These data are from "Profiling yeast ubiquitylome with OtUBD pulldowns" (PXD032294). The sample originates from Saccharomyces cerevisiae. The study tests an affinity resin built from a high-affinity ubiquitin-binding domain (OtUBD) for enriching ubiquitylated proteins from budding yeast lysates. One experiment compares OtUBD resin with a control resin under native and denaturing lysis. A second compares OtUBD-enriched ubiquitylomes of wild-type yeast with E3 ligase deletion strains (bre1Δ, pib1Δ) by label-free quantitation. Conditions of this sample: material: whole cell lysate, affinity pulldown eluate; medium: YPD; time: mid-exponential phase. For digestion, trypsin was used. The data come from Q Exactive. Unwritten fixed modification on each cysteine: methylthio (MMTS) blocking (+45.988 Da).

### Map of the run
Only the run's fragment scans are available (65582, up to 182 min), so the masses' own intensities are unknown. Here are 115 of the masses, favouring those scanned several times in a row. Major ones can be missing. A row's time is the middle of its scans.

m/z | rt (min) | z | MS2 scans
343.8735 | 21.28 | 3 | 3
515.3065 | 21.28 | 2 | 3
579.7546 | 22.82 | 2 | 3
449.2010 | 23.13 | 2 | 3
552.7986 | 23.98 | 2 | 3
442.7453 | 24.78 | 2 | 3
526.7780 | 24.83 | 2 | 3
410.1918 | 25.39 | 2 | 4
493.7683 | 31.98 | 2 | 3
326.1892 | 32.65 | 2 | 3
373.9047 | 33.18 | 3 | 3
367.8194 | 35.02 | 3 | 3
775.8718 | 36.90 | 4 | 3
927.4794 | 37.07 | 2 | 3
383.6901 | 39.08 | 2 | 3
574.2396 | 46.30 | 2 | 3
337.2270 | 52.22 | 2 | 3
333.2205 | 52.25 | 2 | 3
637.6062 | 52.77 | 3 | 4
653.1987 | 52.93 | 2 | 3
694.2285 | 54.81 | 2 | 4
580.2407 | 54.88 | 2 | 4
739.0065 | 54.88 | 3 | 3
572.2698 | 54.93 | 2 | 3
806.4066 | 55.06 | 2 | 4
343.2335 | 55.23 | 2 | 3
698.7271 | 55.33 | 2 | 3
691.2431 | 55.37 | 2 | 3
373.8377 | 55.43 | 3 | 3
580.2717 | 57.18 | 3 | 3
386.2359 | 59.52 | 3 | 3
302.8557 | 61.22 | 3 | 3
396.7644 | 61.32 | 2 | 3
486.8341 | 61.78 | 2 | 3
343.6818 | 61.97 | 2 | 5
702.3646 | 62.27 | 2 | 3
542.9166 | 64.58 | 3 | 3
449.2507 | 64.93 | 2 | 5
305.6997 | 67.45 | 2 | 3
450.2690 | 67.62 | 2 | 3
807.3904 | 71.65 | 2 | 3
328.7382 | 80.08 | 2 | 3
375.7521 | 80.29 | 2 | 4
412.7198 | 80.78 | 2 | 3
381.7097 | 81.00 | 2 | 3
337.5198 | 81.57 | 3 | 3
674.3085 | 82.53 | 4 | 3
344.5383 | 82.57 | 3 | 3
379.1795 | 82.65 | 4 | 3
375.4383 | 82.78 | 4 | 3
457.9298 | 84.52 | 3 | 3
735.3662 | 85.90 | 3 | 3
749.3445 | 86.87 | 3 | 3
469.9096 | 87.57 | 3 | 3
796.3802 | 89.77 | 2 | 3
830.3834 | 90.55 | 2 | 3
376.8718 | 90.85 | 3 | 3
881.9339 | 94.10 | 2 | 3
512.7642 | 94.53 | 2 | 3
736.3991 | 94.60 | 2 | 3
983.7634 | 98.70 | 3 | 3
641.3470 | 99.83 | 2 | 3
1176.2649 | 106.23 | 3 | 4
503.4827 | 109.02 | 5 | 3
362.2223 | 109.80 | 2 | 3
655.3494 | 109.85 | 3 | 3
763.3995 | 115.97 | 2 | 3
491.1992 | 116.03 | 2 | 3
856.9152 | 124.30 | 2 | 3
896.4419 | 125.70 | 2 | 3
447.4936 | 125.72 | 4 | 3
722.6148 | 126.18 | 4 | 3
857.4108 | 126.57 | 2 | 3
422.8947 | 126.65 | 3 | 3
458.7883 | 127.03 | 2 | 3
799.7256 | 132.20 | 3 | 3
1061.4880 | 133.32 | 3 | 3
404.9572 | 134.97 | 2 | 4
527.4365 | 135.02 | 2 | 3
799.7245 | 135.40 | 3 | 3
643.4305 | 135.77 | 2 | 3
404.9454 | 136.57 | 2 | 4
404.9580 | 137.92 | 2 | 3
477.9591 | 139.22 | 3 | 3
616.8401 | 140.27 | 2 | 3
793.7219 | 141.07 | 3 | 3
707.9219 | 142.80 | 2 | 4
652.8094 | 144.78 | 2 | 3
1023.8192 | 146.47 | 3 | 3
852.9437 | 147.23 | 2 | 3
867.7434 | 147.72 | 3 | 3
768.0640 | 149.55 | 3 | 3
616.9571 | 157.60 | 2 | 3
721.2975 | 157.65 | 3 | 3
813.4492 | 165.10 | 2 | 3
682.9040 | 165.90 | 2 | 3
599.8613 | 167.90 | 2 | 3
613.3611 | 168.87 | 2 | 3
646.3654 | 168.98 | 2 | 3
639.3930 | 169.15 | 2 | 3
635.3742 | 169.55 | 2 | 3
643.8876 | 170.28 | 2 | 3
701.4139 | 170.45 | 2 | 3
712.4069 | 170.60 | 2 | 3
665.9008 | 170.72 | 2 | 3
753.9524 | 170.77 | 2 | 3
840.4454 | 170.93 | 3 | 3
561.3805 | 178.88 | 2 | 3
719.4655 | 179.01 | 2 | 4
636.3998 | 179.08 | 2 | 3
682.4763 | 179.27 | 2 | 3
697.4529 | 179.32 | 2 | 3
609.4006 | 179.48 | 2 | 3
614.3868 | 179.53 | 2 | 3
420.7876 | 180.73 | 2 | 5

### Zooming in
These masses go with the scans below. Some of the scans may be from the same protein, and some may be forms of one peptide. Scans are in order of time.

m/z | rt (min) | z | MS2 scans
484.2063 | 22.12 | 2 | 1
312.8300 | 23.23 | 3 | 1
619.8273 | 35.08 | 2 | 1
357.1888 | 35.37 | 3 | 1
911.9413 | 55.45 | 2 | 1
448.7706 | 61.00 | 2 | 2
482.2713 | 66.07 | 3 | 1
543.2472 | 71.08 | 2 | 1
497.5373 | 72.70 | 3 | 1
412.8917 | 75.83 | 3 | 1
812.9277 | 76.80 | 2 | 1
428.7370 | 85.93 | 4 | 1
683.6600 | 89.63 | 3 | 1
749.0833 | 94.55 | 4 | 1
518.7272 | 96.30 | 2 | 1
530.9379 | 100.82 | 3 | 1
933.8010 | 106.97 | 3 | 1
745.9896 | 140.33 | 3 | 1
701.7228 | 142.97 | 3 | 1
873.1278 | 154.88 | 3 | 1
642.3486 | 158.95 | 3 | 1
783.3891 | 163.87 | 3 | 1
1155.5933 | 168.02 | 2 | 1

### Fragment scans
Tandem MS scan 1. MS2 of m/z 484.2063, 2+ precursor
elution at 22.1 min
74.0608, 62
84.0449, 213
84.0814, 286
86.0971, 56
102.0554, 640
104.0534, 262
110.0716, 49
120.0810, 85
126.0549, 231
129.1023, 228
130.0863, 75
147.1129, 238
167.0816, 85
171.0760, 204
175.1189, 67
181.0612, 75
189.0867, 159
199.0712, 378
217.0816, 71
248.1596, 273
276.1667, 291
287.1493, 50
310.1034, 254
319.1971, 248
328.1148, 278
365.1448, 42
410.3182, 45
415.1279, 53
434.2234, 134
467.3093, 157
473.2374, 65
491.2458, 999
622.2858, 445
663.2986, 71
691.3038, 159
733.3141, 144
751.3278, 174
Labelled peaks:
147.1129: y1 +K
248.1596: y2 +T
319.1971: y3 +A
434.2234: y4 +D
491.2458: y5 +G
622.2858: y6 +M
751.3278: y7 +E
217.0816: b2 +ES
129.1023: y1-H2O
130.0863: y1-NH3
473.2374: y5-H2O
733.3141: y7-H2O
199.0712: b2-H2O
328.1148: b3-H2O
102.0554: a1
189.0867: a2
74.0608: immonium T
84.0449: immonium E-H2O
84.0814: immonium K-NH3
104.0534: immonium M
Proposed peptide: ESEMGDATK
Confidence: 99%
Protein: Uridine permease (FUI1, P38196)

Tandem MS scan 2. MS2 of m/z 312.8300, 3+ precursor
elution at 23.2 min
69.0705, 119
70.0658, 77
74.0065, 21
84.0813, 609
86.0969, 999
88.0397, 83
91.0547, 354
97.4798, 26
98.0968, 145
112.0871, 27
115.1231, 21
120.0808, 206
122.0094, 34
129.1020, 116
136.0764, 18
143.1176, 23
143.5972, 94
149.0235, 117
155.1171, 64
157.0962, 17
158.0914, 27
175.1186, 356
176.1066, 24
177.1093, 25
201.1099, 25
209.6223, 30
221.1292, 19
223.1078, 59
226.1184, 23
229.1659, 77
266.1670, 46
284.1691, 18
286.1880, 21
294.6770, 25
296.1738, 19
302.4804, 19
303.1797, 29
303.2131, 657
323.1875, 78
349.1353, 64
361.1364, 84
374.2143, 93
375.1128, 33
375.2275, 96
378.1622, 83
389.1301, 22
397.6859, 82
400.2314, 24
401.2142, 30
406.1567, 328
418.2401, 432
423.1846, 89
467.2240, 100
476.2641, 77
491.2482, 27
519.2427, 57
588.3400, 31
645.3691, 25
Labelled peaks: none
Proposed peptide: unassigned

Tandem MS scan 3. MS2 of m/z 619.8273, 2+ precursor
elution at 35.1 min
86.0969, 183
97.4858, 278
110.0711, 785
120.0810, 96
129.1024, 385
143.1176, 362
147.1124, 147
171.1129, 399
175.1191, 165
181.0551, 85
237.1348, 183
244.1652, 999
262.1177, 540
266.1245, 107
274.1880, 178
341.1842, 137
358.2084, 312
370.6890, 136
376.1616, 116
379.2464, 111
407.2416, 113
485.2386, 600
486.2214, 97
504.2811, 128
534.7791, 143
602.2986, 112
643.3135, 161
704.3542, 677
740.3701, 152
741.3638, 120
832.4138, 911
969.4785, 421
Labelled peaks:
175.1191: y1 +R
274.1880: y2 +V
504.2811: y4 +TE
704.3542: y6 +AE
832.4138: y7 +Q
969.4785: y8 +H
485.2386: y8²⁺
534.7791: y9²⁺ +V
171.1129: b2 +AV
407.2416: b4 +VH
143.1176: a2
379.2464: a4
237.1348: int. VH
266.1245: int. HQ
110.0711: immonium H
Proposed peptide: AVVHQAETEVR
Confidence: 99%
Protein: mRNA export factor GLE1 (GLE1, Q12315)

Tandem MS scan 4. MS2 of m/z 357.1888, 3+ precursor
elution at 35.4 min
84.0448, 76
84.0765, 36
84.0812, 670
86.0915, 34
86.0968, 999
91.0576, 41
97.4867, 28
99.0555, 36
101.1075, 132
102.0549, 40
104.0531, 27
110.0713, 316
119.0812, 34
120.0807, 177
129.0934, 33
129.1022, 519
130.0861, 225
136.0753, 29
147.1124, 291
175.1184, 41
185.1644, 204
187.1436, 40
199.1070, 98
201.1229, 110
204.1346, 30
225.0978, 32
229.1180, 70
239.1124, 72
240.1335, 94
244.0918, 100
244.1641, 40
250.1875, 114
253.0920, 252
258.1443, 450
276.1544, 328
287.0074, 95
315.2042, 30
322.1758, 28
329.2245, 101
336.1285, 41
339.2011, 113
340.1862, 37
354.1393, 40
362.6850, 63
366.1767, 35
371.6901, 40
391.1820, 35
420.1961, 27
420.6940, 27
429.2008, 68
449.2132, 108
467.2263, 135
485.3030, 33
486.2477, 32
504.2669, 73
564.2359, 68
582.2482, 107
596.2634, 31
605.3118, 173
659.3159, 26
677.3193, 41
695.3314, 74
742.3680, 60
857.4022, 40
Labelled peaks:
147.1124: y1 +K
276.1544: y2 +E
391.1820: y3 +D
504.2669: y4 +L
605.3118: y5 +T
742.3680: y6 +H
371.6901: y6²⁺
857.4022: y7 +D
429.2008: y7²⁺
340.1862: b6²⁺
129.1022: y1-H2O
130.0861: y1-NH3
258.1443: y2-H2O
486.2477: y4-H2O
362.6850: y6-H2O²⁺
420.1961: y7-H2O²⁺
420.6940: y7-NH3²⁺
185.1644: a2
201.1229: int. ID-CO
225.0978: int. DH-CO
229.1180: int. ID
239.1124: int. HT
253.0920: int. DH
336.1285: int. DHT-H2O
354.1393: int. DHT
366.1767: int. IDH
467.2263: int. IDHT
84.0448: immonium E-H2O
84.0812: immonium K-NH3
86.0968: immonium L/I
101.1075: immonium K
102.0549: immonium E
110.0713: immonium H
Proposed peptide: VIDHTLDEK
Confidence: 99%
Protein: Succinate dehydrogenase [ubiquinone] flavoprotein subunit, mitochondrial (SDH1, Q00711)

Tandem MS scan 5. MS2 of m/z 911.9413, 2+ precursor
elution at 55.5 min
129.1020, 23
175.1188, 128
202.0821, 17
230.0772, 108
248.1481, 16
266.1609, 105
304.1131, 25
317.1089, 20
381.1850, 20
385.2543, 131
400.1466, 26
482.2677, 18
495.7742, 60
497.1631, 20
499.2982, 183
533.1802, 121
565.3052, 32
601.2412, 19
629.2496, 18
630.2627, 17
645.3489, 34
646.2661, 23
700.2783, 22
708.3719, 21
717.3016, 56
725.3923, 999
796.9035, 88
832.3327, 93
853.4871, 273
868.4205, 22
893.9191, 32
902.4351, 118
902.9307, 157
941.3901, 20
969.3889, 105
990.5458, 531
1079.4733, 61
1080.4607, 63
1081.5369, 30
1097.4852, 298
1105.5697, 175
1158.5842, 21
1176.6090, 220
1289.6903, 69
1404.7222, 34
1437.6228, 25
Labelled peaks:
175.1188: y1 +R
385.2543: y3 +PI
499.2982: y4 +N
725.3923: y6 +PE
853.4871: y7 +K
990.5458: y8 +H
495.7742: y8²⁺
1105.5697: y9 +D
1176.6090: y10 +A
1289.6903: y11 +L
645.3489: y11²⁺
1404.7222: y12 +D
796.9035: y14²⁺ +ST
230.0772: b2 +ND
317.1089: b3 +S
533.1802: b5 +TD
646.2661: b6 +L
717.3016: b7 +A
832.3327: b8 +D
969.3889: b9 +H
1097.4852: b10 +K
1437.6228: b13 +PEN
482.2677: y4-NH3
708.3719: y6-NH3
400.1466: b4-H2O
700.2783: b7-NH3
1079.4733: b10-H2O
1080.4607: b10-NH3
202.0821: a2
941.3901: a9
902.4351: precursor-H2O²⁺
902.9307: precursor-NH3²⁺
266.1609: int. HK
304.1131: int. DST
381.1850: int. DHK
Proposed peptide: NDSTDLADHKPENPIR as its M+1 isotope
Confidence: 99%
Protein: Uridine permease (FUI1, P38196)

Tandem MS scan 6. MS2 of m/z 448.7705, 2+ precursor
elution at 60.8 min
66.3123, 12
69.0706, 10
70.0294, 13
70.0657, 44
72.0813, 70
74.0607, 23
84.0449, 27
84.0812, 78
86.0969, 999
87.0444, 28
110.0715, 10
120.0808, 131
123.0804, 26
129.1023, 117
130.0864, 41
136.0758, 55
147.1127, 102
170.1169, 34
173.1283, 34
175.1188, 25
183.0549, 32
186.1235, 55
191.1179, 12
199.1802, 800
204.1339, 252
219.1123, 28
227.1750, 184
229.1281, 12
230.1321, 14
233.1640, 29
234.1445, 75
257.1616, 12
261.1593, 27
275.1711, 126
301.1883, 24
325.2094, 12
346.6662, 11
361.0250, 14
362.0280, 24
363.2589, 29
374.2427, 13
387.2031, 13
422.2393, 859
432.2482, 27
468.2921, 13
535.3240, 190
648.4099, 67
Labelled peaks: none
Proposed peptide: no peptide assigned

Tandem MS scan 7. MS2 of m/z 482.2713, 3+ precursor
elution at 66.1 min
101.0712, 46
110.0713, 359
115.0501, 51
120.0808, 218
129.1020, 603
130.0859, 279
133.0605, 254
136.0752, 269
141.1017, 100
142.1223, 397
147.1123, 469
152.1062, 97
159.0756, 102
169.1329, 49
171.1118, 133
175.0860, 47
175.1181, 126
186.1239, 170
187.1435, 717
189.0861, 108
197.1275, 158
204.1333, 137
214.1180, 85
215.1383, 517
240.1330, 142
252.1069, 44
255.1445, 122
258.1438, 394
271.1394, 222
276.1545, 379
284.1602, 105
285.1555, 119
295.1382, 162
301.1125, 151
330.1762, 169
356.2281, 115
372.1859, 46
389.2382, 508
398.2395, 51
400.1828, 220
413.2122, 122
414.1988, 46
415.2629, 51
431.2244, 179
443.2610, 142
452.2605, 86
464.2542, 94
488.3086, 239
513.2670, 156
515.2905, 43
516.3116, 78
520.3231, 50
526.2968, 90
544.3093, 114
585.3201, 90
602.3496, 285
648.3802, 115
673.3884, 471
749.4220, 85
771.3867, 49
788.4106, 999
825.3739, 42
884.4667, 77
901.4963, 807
Labelled peaks:
147.1123: y1 +K
276.1545: y2 +E
389.2382: y3 +I
488.3086: y4 +V
602.3496: y5 +N
673.3884: y6 +A
788.4106: y7 +D
901.4963: y8 +I
215.1383: b2 +IT
544.3093: b4 +SK[GG]
129.1020: y1-H2O
130.0859: y1-NH3
258.1438: y2-H2O
771.3867: y7-NH3
884.4667: y8-NH3
197.1275: b2-H2O
284.1602: b3-H2O
526.2968: b4-H2O
187.1435: a2
516.3116: a4
186.1239: int. NV-CO
189.0861: int. TS
214.1180: int. NV
285.1555: int. ANV
301.1125: int. DAN
330.1762: int. SK[GG]
356.2281: int. K[GG]I
398.2395: int. ANVI
400.1828: int. DANV
413.2122: int. TSK[GG]-H2O
414.1988: int. IDAN
431.2244: int. TSK[GG]
443.2610: int. SK[GG]I
Proposed peptide: ITSK[GG]IDANVIEK
Confidence: 90%
Protein: Uridine permease (FUI1, P38196)

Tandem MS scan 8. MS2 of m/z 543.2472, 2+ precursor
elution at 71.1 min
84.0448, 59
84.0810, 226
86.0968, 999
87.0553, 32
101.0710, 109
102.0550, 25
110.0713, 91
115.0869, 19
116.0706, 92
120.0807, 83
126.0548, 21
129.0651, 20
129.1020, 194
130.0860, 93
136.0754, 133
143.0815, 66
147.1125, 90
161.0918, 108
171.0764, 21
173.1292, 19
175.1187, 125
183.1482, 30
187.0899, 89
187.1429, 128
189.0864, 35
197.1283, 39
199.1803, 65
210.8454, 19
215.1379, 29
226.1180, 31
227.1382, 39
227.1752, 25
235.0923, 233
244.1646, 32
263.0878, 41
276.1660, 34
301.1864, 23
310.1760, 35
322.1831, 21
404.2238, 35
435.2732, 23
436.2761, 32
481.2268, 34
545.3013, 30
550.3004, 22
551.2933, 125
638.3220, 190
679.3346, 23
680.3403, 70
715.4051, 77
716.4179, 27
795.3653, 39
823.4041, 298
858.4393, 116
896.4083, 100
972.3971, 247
Labelled peaks:
175.1187: y1 +R
276.1660: y2 +T
404.2238: y3 +Q
551.2933: y4 +F
638.3220: y5 +S
823.4041: y7 +GQ
972.3971: y8 +C
263.0878: b2 +IC
235.0923: a2
84.0448: immonium Q-NH3
86.0968: immonium L/I
101.0710: immonium Q
120.0807: immonium F
Proposed peptide: ICGQSFQTR
Confidence: 99%
Protein: Transcription elongation factor 1 (ELF1, P36053)

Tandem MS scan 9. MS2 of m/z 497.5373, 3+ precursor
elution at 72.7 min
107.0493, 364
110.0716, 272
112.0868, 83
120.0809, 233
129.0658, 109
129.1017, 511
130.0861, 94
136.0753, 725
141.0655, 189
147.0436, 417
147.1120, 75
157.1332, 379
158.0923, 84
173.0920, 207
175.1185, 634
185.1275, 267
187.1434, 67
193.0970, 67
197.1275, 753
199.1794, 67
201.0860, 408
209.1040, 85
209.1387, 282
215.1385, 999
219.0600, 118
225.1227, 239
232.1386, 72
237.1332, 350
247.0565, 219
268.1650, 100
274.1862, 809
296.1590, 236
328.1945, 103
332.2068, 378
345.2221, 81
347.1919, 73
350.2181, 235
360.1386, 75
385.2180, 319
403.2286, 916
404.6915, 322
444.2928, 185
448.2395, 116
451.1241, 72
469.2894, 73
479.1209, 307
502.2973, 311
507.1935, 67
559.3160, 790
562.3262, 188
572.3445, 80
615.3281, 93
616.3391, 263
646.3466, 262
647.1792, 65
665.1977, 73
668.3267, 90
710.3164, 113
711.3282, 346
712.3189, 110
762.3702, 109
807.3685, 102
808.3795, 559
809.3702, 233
Labelled peaks: none
Proposed peptide: no peptide assigned

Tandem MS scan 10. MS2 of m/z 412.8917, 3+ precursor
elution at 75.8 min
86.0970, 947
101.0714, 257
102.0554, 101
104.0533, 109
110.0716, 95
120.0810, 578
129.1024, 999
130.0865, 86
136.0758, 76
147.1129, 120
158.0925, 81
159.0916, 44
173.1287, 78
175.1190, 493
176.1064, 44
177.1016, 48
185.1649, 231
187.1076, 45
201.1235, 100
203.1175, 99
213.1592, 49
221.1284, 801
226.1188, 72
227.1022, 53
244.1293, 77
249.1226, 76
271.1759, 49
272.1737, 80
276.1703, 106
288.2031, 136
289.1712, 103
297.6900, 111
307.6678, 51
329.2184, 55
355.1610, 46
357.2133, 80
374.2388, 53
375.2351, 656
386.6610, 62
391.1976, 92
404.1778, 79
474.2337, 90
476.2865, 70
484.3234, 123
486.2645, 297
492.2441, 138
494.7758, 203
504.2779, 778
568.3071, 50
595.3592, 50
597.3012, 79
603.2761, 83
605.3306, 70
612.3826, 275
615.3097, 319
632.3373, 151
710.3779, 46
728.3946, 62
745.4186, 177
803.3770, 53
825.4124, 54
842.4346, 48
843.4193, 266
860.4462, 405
Labelled peaks:
175.1190: y1 +R
288.2031: y2 +L
375.2351: y3 +S
504.2779: y4 +E
632.3373: y5 +Q
745.4186: y6 +L
860.4462: y7 +D
494.7758: y8²⁺ +K
568.3071: y9²⁺ +F
249.1226: b2 +TF
492.2441: b4 +KD
605.3306: b5 +L
158.0925: y1-NH3
271.1759: y2-NH3
486.2645: y4-H2O
244.1293: y4-NH3²⁺
615.3097: y5-NH3
307.6678: y5-H2O²⁺
728.3946: y6-NH3
842.4346: y7-H2O
843.4193: y7-NH3
474.2337: b4-H2O
221.1284: a2
173.1287: int. SL-CO
201.1235: int. SL
276.1703: int. FK
357.2133: int. KDL
391.1976: int. FKD
86.0970: immonium L/I
101.0714: immonium Q
102.0554: immonium E
120.0810: immonium F
Proposed peptide: TFKDLQESLR
Confidence: 99%
Protein: Uridine permease (FUI1, P38196)

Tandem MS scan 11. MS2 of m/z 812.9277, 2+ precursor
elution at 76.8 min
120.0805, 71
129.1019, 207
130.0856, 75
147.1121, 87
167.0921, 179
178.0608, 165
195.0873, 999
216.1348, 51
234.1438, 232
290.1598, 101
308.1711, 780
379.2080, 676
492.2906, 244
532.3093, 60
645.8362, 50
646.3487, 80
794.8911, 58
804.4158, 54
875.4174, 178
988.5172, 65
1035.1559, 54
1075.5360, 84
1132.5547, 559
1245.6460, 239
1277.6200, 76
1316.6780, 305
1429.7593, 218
Labelled peaks:
147.1121: y1 +K
234.1438: y2 +S
532.3093: y6
646.3487: y7 +N
875.4174: y9 +ND
1075.5360: y11 +SL
1132.5547: y12 +G
1245.6460: y13 +L
1316.6780: y14 +A
1429.7593: y15 +L
195.0873: b2 +GH
308.1711: b3 +L
379.2080: b4 +A
492.2906: b5 +L
1277.6200: b14
129.1019: y1-H2O
130.0856: y1-NH3
216.1348: y2-H2O
290.1598: b3-H2O
167.0921: a2
Proposed peptide: GHLALGSLNDNGGAISK as its M+1 isotope
Confidence: 99%
Protein: Uridine permease (FUI1, P38196)

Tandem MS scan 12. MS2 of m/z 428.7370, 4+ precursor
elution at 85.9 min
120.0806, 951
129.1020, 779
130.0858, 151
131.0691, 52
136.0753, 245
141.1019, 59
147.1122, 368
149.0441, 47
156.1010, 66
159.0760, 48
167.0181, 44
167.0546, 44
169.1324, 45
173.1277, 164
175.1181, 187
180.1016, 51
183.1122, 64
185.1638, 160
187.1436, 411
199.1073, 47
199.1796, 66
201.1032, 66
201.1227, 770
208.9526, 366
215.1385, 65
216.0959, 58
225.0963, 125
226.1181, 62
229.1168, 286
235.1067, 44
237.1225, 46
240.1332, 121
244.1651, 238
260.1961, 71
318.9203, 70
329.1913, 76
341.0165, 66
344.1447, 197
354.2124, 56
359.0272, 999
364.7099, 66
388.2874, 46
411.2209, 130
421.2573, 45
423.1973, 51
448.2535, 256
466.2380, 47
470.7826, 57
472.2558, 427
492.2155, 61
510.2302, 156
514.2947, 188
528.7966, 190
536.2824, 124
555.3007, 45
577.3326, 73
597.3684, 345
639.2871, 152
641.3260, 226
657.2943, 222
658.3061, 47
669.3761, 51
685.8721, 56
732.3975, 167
Labelled peaks:
147.1122: y1 +K
244.1651: y2 +P
597.3684: y5 +PQK
470.7826: y8²⁺ +SQK
514.2947: y9²⁺ +S
685.8721: y12²⁺ +DDL
229.1168: b2 +DI
129.1020: y1-H2O
130.0858: y1-NH3
201.1227: a2
344.1447: int. LDD
354.2124: int. QKP
Proposed peptide: DILDDLSSQKPQKPK
Confidence: 99%
Protein: Regulator of V-ATPase in vacuolar membrane protein 1 (RAV1, P47104)

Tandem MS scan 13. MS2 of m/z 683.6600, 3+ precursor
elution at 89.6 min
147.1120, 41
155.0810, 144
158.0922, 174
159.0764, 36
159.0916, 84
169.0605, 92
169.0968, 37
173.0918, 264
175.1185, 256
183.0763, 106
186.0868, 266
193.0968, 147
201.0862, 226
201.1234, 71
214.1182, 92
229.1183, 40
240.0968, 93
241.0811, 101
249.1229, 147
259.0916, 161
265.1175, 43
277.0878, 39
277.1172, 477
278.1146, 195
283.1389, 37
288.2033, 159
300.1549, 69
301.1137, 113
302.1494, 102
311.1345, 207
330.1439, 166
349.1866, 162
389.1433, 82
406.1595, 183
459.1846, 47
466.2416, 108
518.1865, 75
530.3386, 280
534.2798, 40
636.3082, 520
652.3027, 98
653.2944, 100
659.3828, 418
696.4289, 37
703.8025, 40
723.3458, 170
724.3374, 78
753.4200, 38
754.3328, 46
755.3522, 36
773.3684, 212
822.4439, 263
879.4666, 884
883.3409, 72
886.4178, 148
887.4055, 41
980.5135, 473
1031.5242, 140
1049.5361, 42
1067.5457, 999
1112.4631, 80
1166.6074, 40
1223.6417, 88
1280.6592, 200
Labelled peaks:
175.1185: y1 +R
288.2033: y2 +I
530.3386: y3 +K[GG]
659.3828: y4 +E
822.4439: y5 +Y
879.4666: y6 +G
980.5135: y7 +T
1067.5457: y8 +S
534.2798: y8²⁺
1166.6074: y9 +V
1223.6417: y10 +G
1280.6592: y11 +G
201.0862: b2 +EA
883.3409: b8
158.0922: y1-NH3
1049.5361: y8-H2O
183.0763: b2-H2O
330.1439: b3-H2O
459.1846: b4-H2O
173.0918: a2
159.0764: int. TG
214.1182: int. GGV
241.0811: int. EE-H2O
249.1229: int. FE-CO
259.0916: int. EE
277.1172: int. FE
278.1146: int. YGG
406.1595: int. FEE
Proposed peptide: EAFEEYGGVSTGYEK[GG]IR
Confidence: 90%
Protein: Uridine permease (FUI1, P38196)

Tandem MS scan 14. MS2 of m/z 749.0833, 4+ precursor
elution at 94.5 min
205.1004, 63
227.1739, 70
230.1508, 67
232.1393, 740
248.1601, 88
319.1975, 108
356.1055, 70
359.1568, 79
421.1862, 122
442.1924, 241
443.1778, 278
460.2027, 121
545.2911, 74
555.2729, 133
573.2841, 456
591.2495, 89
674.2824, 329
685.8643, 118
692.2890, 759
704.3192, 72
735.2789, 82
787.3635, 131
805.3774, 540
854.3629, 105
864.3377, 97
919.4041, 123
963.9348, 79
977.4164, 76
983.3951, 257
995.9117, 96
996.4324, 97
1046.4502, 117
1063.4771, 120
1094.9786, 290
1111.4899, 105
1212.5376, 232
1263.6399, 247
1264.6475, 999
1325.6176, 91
Labelled peaks:
248.1601: y2 +TK
319.1975: y3 +A
854.3629: y8
983.3951: y9 +E
1111.4899: y10 +K
1212.5376: y11 +T
1325.6176: y12 +I
995.9117: y17²⁺
1046.4502: y18²⁺ +T
1094.9786: y19²⁺ +P
591.2495: b5
692.2890: b6 +T
805.3774: b7 +I
230.1508: y2-H2O
919.4041: y9-CH4SO
674.2824: b6-H2O
787.3635: b7-H2O
205.1004: a2
359.1568: int. KDD
443.1778: int. PTED
460.2027: int. KDDT
735.2789: int. PTEDYE
Proposed peptide: TMKDDTIPTEDYEEITKESEM[Oxidation]GDATK
Confidence: 90%
Protein: Uridine permease (FUI1, P38196)

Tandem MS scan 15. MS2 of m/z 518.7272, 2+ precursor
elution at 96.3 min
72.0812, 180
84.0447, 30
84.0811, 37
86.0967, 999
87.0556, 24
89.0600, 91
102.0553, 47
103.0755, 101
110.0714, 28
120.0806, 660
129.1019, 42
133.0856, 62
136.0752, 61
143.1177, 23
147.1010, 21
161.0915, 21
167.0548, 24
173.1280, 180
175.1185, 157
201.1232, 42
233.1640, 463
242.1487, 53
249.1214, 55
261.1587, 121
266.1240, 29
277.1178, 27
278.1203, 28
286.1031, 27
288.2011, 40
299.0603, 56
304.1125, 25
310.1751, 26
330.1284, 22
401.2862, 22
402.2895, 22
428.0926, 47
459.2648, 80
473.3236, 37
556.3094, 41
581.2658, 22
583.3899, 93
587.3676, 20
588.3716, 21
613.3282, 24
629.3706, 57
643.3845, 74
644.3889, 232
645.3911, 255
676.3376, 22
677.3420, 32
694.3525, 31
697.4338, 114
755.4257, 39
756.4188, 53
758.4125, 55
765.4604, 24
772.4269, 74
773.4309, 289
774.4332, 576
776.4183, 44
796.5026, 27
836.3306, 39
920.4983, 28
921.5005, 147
Labelled peaks:
310.1751: y2 +YK
836.3306: y6
201.1232: b2 +SL
129.1019: y1-H2O
173.1280: a2
428.0926: int. CYD
72.0812: immonium V
84.0811: immonium K-NH3
86.0967: immonium L/I
136.0752: immonium Y
Proposed peptide: SLCYDVYK
Confidence: 75%
Could also be: none of these (25%)
Protein: Protein arginine N-methyltransferase 2 (RMT2, Q03305), if the peptide is right
Probably co-isolated: AGLVNPVLVR/2 at m/z 519.33, with y1 175.1185, b3 242.1487, y5 583.3899, y6 697.4338, y7 796.5026

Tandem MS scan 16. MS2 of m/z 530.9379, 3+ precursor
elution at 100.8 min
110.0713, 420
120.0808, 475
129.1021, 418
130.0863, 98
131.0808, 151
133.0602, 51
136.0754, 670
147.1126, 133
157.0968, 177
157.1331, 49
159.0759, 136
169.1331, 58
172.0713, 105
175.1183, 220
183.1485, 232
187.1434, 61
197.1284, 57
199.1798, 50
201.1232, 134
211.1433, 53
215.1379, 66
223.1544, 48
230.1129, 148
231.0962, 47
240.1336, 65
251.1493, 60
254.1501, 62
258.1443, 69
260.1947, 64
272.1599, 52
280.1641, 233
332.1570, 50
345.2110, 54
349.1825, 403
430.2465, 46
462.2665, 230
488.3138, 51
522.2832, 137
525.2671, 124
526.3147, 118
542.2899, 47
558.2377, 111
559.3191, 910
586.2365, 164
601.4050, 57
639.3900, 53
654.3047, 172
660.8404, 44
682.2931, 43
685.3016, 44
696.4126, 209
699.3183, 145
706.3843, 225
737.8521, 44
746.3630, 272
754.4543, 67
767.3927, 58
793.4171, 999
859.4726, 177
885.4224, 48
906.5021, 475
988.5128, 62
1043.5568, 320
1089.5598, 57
Labelled peaks:
175.1183: y1 +R
349.1825: y3 +SS
462.2665: y4 +I
559.3191: y5 +P
280.1641: y5²⁺
706.3843: y6 +F
793.4171: y7 +S
906.5021: y8 +I
1043.5568: y9 +H
522.2832: y9²⁺
660.8404: y11²⁺ +NY
746.3630: y13²⁺ +GN
157.0968: b2 +VG
685.3016: b6
885.4224: b8 +IS
332.1570: y3-NH3
542.2899: y5-NH3
737.8521: y13-NH3²⁺
129.1021: a2
525.2671: precursor-NH3³⁺
172.0713: int. GN
183.1485: int. PI-CO
201.1232: int. IS
211.1433: int. PI
223.1544: int. HI-CO
251.1493: int. HI
110.0713: immonium H
120.0808: immonium F
136.0754: immonium Y
Proposed peptide: VGNNYHISFPISSR
Confidence: 99%
Protein: Uridine permease (FUI1, P38196)
Probably co-isolated: SATQLTEYGLTHLR/3 at m/z 530.61, with b2 159.0759, y5 639.3900, y6 696.4126, y7 859.4726, y8 988.5128, y9 1089.5598

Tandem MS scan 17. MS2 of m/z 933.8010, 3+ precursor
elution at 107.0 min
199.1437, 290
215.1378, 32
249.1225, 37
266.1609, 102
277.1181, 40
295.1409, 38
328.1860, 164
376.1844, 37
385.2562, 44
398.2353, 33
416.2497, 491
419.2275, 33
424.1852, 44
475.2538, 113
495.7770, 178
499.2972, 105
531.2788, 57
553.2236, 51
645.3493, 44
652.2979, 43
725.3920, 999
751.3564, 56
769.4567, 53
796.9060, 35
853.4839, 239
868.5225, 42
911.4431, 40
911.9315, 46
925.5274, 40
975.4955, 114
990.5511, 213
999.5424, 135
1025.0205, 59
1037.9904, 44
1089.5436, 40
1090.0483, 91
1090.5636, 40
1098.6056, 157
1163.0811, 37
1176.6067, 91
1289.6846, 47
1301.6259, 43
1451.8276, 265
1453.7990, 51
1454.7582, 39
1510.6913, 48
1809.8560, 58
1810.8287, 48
Labelled peaks:
385.2562: y3 +PIR
499.2972: y4 +N
725.3920: y6 +PE
853.4839: y7 +K
990.5511: y8 +H
495.7770: y8²⁺
1176.6067: y10 +AD
1289.6846: y11 +L
645.3493: y11²⁺
796.9060: y14²⁺ +STD
911.4431: y16²⁺ +ND
975.4955: y17²⁺ +K
1025.0205: y18²⁺ +V
1089.5436: y19²⁺ +E
1163.0811: y20²⁺ +F
199.1437: b2 +VV
328.1860: b3 +E
475.2538: b4 +F
751.3564: b6 +FE
1510.6913: b13
1809.8560: b16 +LAD
1037.9904: b18²⁺ +HK
249.1225: int. EF-CO
266.1609: int. HK
277.1181: int. EF
295.1409: int. FF
376.1844: int. VEF
424.1852: int. EFF
1090.0483: y19²⁺ isotope
Proposed peptide: VVEFFEVKNDSTDLADHKPENPIR
Confidence: 99%
Protein: Uridine permease (FUI1, P38196)

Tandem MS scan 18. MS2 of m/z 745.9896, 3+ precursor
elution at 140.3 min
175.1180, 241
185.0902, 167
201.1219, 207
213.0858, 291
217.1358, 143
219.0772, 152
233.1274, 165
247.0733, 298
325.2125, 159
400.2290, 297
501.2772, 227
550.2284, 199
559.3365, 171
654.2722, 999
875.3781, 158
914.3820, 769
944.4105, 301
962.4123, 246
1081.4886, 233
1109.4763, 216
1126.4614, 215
Labelled peaks:
654.2722: y5
914.3820: y7 +PY
1126.4614: y9 +PD
550.2284: b4
875.3781: b7 +PVE
962.4123: b8 +S
1109.4763: b9 +F
944.4105: b8-H2O
1081.4886: a9
185.0902: int. PD-CO
213.0858: int. PD
Proposed peptide: DRDYPVESFPDPYPCFNK as its M+1 isotope
Confidence: 90%
Protein: Regulator of V-ATPase in vacuolar membrane protein 1 (RAV1, P47104)

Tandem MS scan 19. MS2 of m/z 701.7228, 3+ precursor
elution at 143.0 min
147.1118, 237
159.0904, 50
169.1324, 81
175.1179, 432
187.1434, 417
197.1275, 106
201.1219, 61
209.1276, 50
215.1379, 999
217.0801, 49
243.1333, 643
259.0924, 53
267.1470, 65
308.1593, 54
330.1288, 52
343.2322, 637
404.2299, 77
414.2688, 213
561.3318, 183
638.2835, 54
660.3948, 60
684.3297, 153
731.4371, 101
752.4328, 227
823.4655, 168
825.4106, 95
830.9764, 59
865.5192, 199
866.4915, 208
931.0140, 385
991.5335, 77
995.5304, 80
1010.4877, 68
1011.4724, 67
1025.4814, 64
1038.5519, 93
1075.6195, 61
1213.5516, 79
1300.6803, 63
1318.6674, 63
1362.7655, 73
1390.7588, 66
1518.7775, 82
Labelled peaks:
147.1118: y1 +K
343.2322: y3 +PV
414.2688: y4 +A
561.3318: y5 +F
660.3948: y6 +V
823.4655: y7 +Y
1362.7655: y12
830.9764: y15²⁺ +AAR
866.4915: y16²⁺ +A
931.0140: y17²⁺ +E
995.5304: y18²⁺ +E
243.1333: b2 +LE
1038.5519: b10
215.1379: a2
169.1324: int. PV-CO
197.1275: int. PV
201.1219: int. LS
259.0924: int. EE
330.1288: int. EEA
Proposed peptide: LEEAAARPLSLEYVFAPVK
Confidence: 99%
Protein: Cytosolic Fe-S cluster assembly factor NAR1 (NAR1, P23503)

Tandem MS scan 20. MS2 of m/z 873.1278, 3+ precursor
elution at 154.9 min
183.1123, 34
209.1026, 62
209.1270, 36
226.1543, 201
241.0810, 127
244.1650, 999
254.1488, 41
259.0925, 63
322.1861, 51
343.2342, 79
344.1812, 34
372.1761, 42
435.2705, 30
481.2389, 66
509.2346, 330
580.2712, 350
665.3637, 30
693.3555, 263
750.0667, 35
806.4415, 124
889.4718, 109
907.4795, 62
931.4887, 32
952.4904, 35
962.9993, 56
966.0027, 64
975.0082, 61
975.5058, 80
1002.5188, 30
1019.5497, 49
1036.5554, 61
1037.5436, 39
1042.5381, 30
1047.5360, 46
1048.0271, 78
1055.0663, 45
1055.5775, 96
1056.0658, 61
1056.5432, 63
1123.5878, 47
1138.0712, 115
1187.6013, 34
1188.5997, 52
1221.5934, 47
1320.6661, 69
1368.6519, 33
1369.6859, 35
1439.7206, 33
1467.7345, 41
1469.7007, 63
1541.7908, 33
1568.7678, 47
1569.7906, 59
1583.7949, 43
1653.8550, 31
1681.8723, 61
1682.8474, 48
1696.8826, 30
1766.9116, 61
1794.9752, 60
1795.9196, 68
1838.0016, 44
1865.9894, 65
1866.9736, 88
Labelled peaks:
244.1650: y2 +PK
343.2342: y3 +V
962.9993: y16²⁺
1019.5497: y17²⁺ +L
1055.0663: y18²⁺ +A
1123.5878: y19²⁺ +H
259.0925: b2 +[Acetyl]-SE
372.1761: b3 +L
509.2346: b4 +H
580.2712: b5 +A
693.3555: b6 +L
806.4415: b7 +L
907.4795: b8 +T
931.4887: b16²⁺
975.0082: b17²⁺ +S
1056.5432: b18²⁺ +Y
1138.0712: b19²⁺ +Y
1187.6013: b20²⁺ +V
226.1543: y2-H2O
241.0810: b2-H2O
889.4718: b8-H2O
1036.5554: b9-H2O
966.0027: b17-H2O²⁺
1047.5360: b18-H2O²⁺
1048.0271: b18-NH3²⁺
344.1812: a3
481.2389: a4
665.3637: a6
209.1026: int. HA
322.1861: int. LHA
435.2705: int. LHAL
975.5058: b17²⁺ isotope
Proposed peptide: [Acetyl]-SELHALLTFPERPISQSYYVPK
Confidence: 99%
Protein: Protein arginine N-methyltransferase 2 (RMT2, Q03305)

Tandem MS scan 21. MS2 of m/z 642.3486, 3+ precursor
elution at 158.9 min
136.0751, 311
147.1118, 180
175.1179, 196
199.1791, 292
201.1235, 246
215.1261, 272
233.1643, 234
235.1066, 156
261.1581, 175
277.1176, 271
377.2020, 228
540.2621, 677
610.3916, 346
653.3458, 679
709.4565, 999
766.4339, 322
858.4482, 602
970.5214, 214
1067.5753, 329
Labelled peaks:
147.1118: y1 +K
377.2020: y3 +TE
540.2621: y4 +Y
653.3458: y5 +I
766.4339: y6 +L
970.5214: y8 +GF
1067.5753: y9 +P
610.3916: b6
709.4565: b7 +V
858.4482: b8 +C
201.1235: int. LS
233.1643: int. FL-CO
261.1581: int. FL
136.0751: immonium Y
Proposed peptide: KPLLSAVCPGFLIYTEK
Confidence: 99%
Protein: Cytosolic Fe-S cluster assembly factor NAR1 (NAR1, P23503)

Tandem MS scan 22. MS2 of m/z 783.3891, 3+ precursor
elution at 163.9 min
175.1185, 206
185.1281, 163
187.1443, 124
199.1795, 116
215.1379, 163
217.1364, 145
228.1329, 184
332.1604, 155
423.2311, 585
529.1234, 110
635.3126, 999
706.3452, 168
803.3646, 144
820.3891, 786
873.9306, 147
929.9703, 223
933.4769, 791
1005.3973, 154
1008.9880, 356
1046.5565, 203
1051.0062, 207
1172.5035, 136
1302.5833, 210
Labelled peaks:
175.1185: y1 +R
423.2311: y3 +FT
635.3126: y5 +PD
706.3452: y6 +A
820.3891: y7 +N
933.4769: y8 +L
1046.5565: y9 +I
929.9703: y16²⁺
1008.9880: y18²⁺ +SA
185.1281: b2 +AI
332.1604: b3 +M[Oxidation]
1302.5833: b12
803.3646: y7-NH3
1172.5035: b11-NH3
187.1443: int. TL-CO
215.1379: int. TL
228.1329: int. LN
Proposed peptide: AIM[Oxidation]SALDNFSTLILNAPDFTR with a sodium ion in place of a proton (+21.982 Da) (unlocalised)
Confidence: 90%
Protein: Uridine permease (FUI1, P38196)

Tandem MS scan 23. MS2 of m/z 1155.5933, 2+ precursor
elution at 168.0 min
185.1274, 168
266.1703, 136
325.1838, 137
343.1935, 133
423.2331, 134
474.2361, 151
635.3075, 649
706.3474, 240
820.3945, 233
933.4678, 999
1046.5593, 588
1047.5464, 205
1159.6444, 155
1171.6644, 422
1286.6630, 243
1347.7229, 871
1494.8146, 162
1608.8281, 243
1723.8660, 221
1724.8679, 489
Compared with scan 22, the neutral mass is about 37.97 Da lighter. Recurring here: that scan's b2, y3, y5, y6, y7, y8 and y9.
Labelled peaks:
423.2331: y3 +FTR
635.3075: y5 +PD
706.3474: y6 +A
820.3945: y7 +N
933.4678: y8 +L
1046.5593: y9 +I
1159.6444: y10 +L
1347.7229: y12 +ST
1608.8281: y14 +NF
1723.8660: y15 +D
185.1274: b2 +AI
474.2361: b5 +MSA
Proposed peptide: AIMSALDNFSTLILNAPDFTR
Confidence: 99%
Protein: Uridine permease (FUI1, P38196)

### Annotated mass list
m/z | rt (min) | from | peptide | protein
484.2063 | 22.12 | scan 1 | ESEMGDATK | FUI1
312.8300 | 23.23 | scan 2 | unknown | -
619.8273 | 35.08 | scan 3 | AVVHQAETEVR | GLE1
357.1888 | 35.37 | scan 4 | VIDHTLDEK | SDH1
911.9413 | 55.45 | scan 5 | NDSTDLADHKPENPIR as its M+1 isotope | FUI1
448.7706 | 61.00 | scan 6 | unknown | -
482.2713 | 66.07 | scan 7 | ITSK[GG]IDANVIEK | FUI1
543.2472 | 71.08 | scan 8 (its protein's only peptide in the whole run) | ICGQSFQTR | ELF1 (rests on one peptide)
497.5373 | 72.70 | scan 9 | unknown | -
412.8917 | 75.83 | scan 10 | TFKDLQESLR | FUI1
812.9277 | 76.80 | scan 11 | GHLALGSLNDNGGAISK as its M+1 isotope | FUI1
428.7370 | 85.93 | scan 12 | DILDDLSSQKPQKPK | RAV1
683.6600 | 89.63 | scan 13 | EAFEEYGGVSTGYEK[GG]IR | FUI1
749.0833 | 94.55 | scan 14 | TMKDDTIPTEDYEEITKESEM[Oxidation]GDATK | FUI1
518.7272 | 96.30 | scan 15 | SLCYDVYK (uncertain) | RMT2, if the peptide is right
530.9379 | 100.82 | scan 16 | VGNNYHISFPISSR | FUI1
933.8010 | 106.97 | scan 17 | VVEFFEVKNDSTDLADHKPENPIR | FUI1
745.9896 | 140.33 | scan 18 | DRDYPVESFPDPYPCFNK as its M+1 isotope | RAV1
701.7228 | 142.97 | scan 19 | LEEAAARPLSLEYVFAPVK | NAR1
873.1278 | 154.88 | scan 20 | [Acetyl]-SELHALLTFPERPISQSYYVPK | RMT2
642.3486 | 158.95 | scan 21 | KPLLSAVCPGFLIYTEK | NAR1
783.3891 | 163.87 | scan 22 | AIM[Oxidation]SALDNFSTLILNAPDFTR and a sodium ion in place of a proton (+21.982 Da), position not fixed by the fragments | FUI1
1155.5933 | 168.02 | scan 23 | AIMSALDNFSTLILNAPDFTR | FUI1

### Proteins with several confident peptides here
- Scans 1, 5, 7, 10, 11, 13, 14, 16, 17, 22 and 23: 10 peptides of Uridine permease (FUI1, P38196). These scans cover residues 14-51, 75-108, 183-196, 309-325, 335-355 and 621-637 of its 639 residues.
- Scans 12 and 18: 2 peptides of Regulator of V-ATPase in vacuolar membrane protein 1 (RAV1, P47104). These scans cover residues 817-834 and 1330-1344 of its 1357 residues.
- Scans 19 and 21: 2 peptides of Cytosolic Fe-S cluster assembly factor NAR1 (NAR1, P23503). These scans cover residues 170-186 and 459-477 of its 491 residues.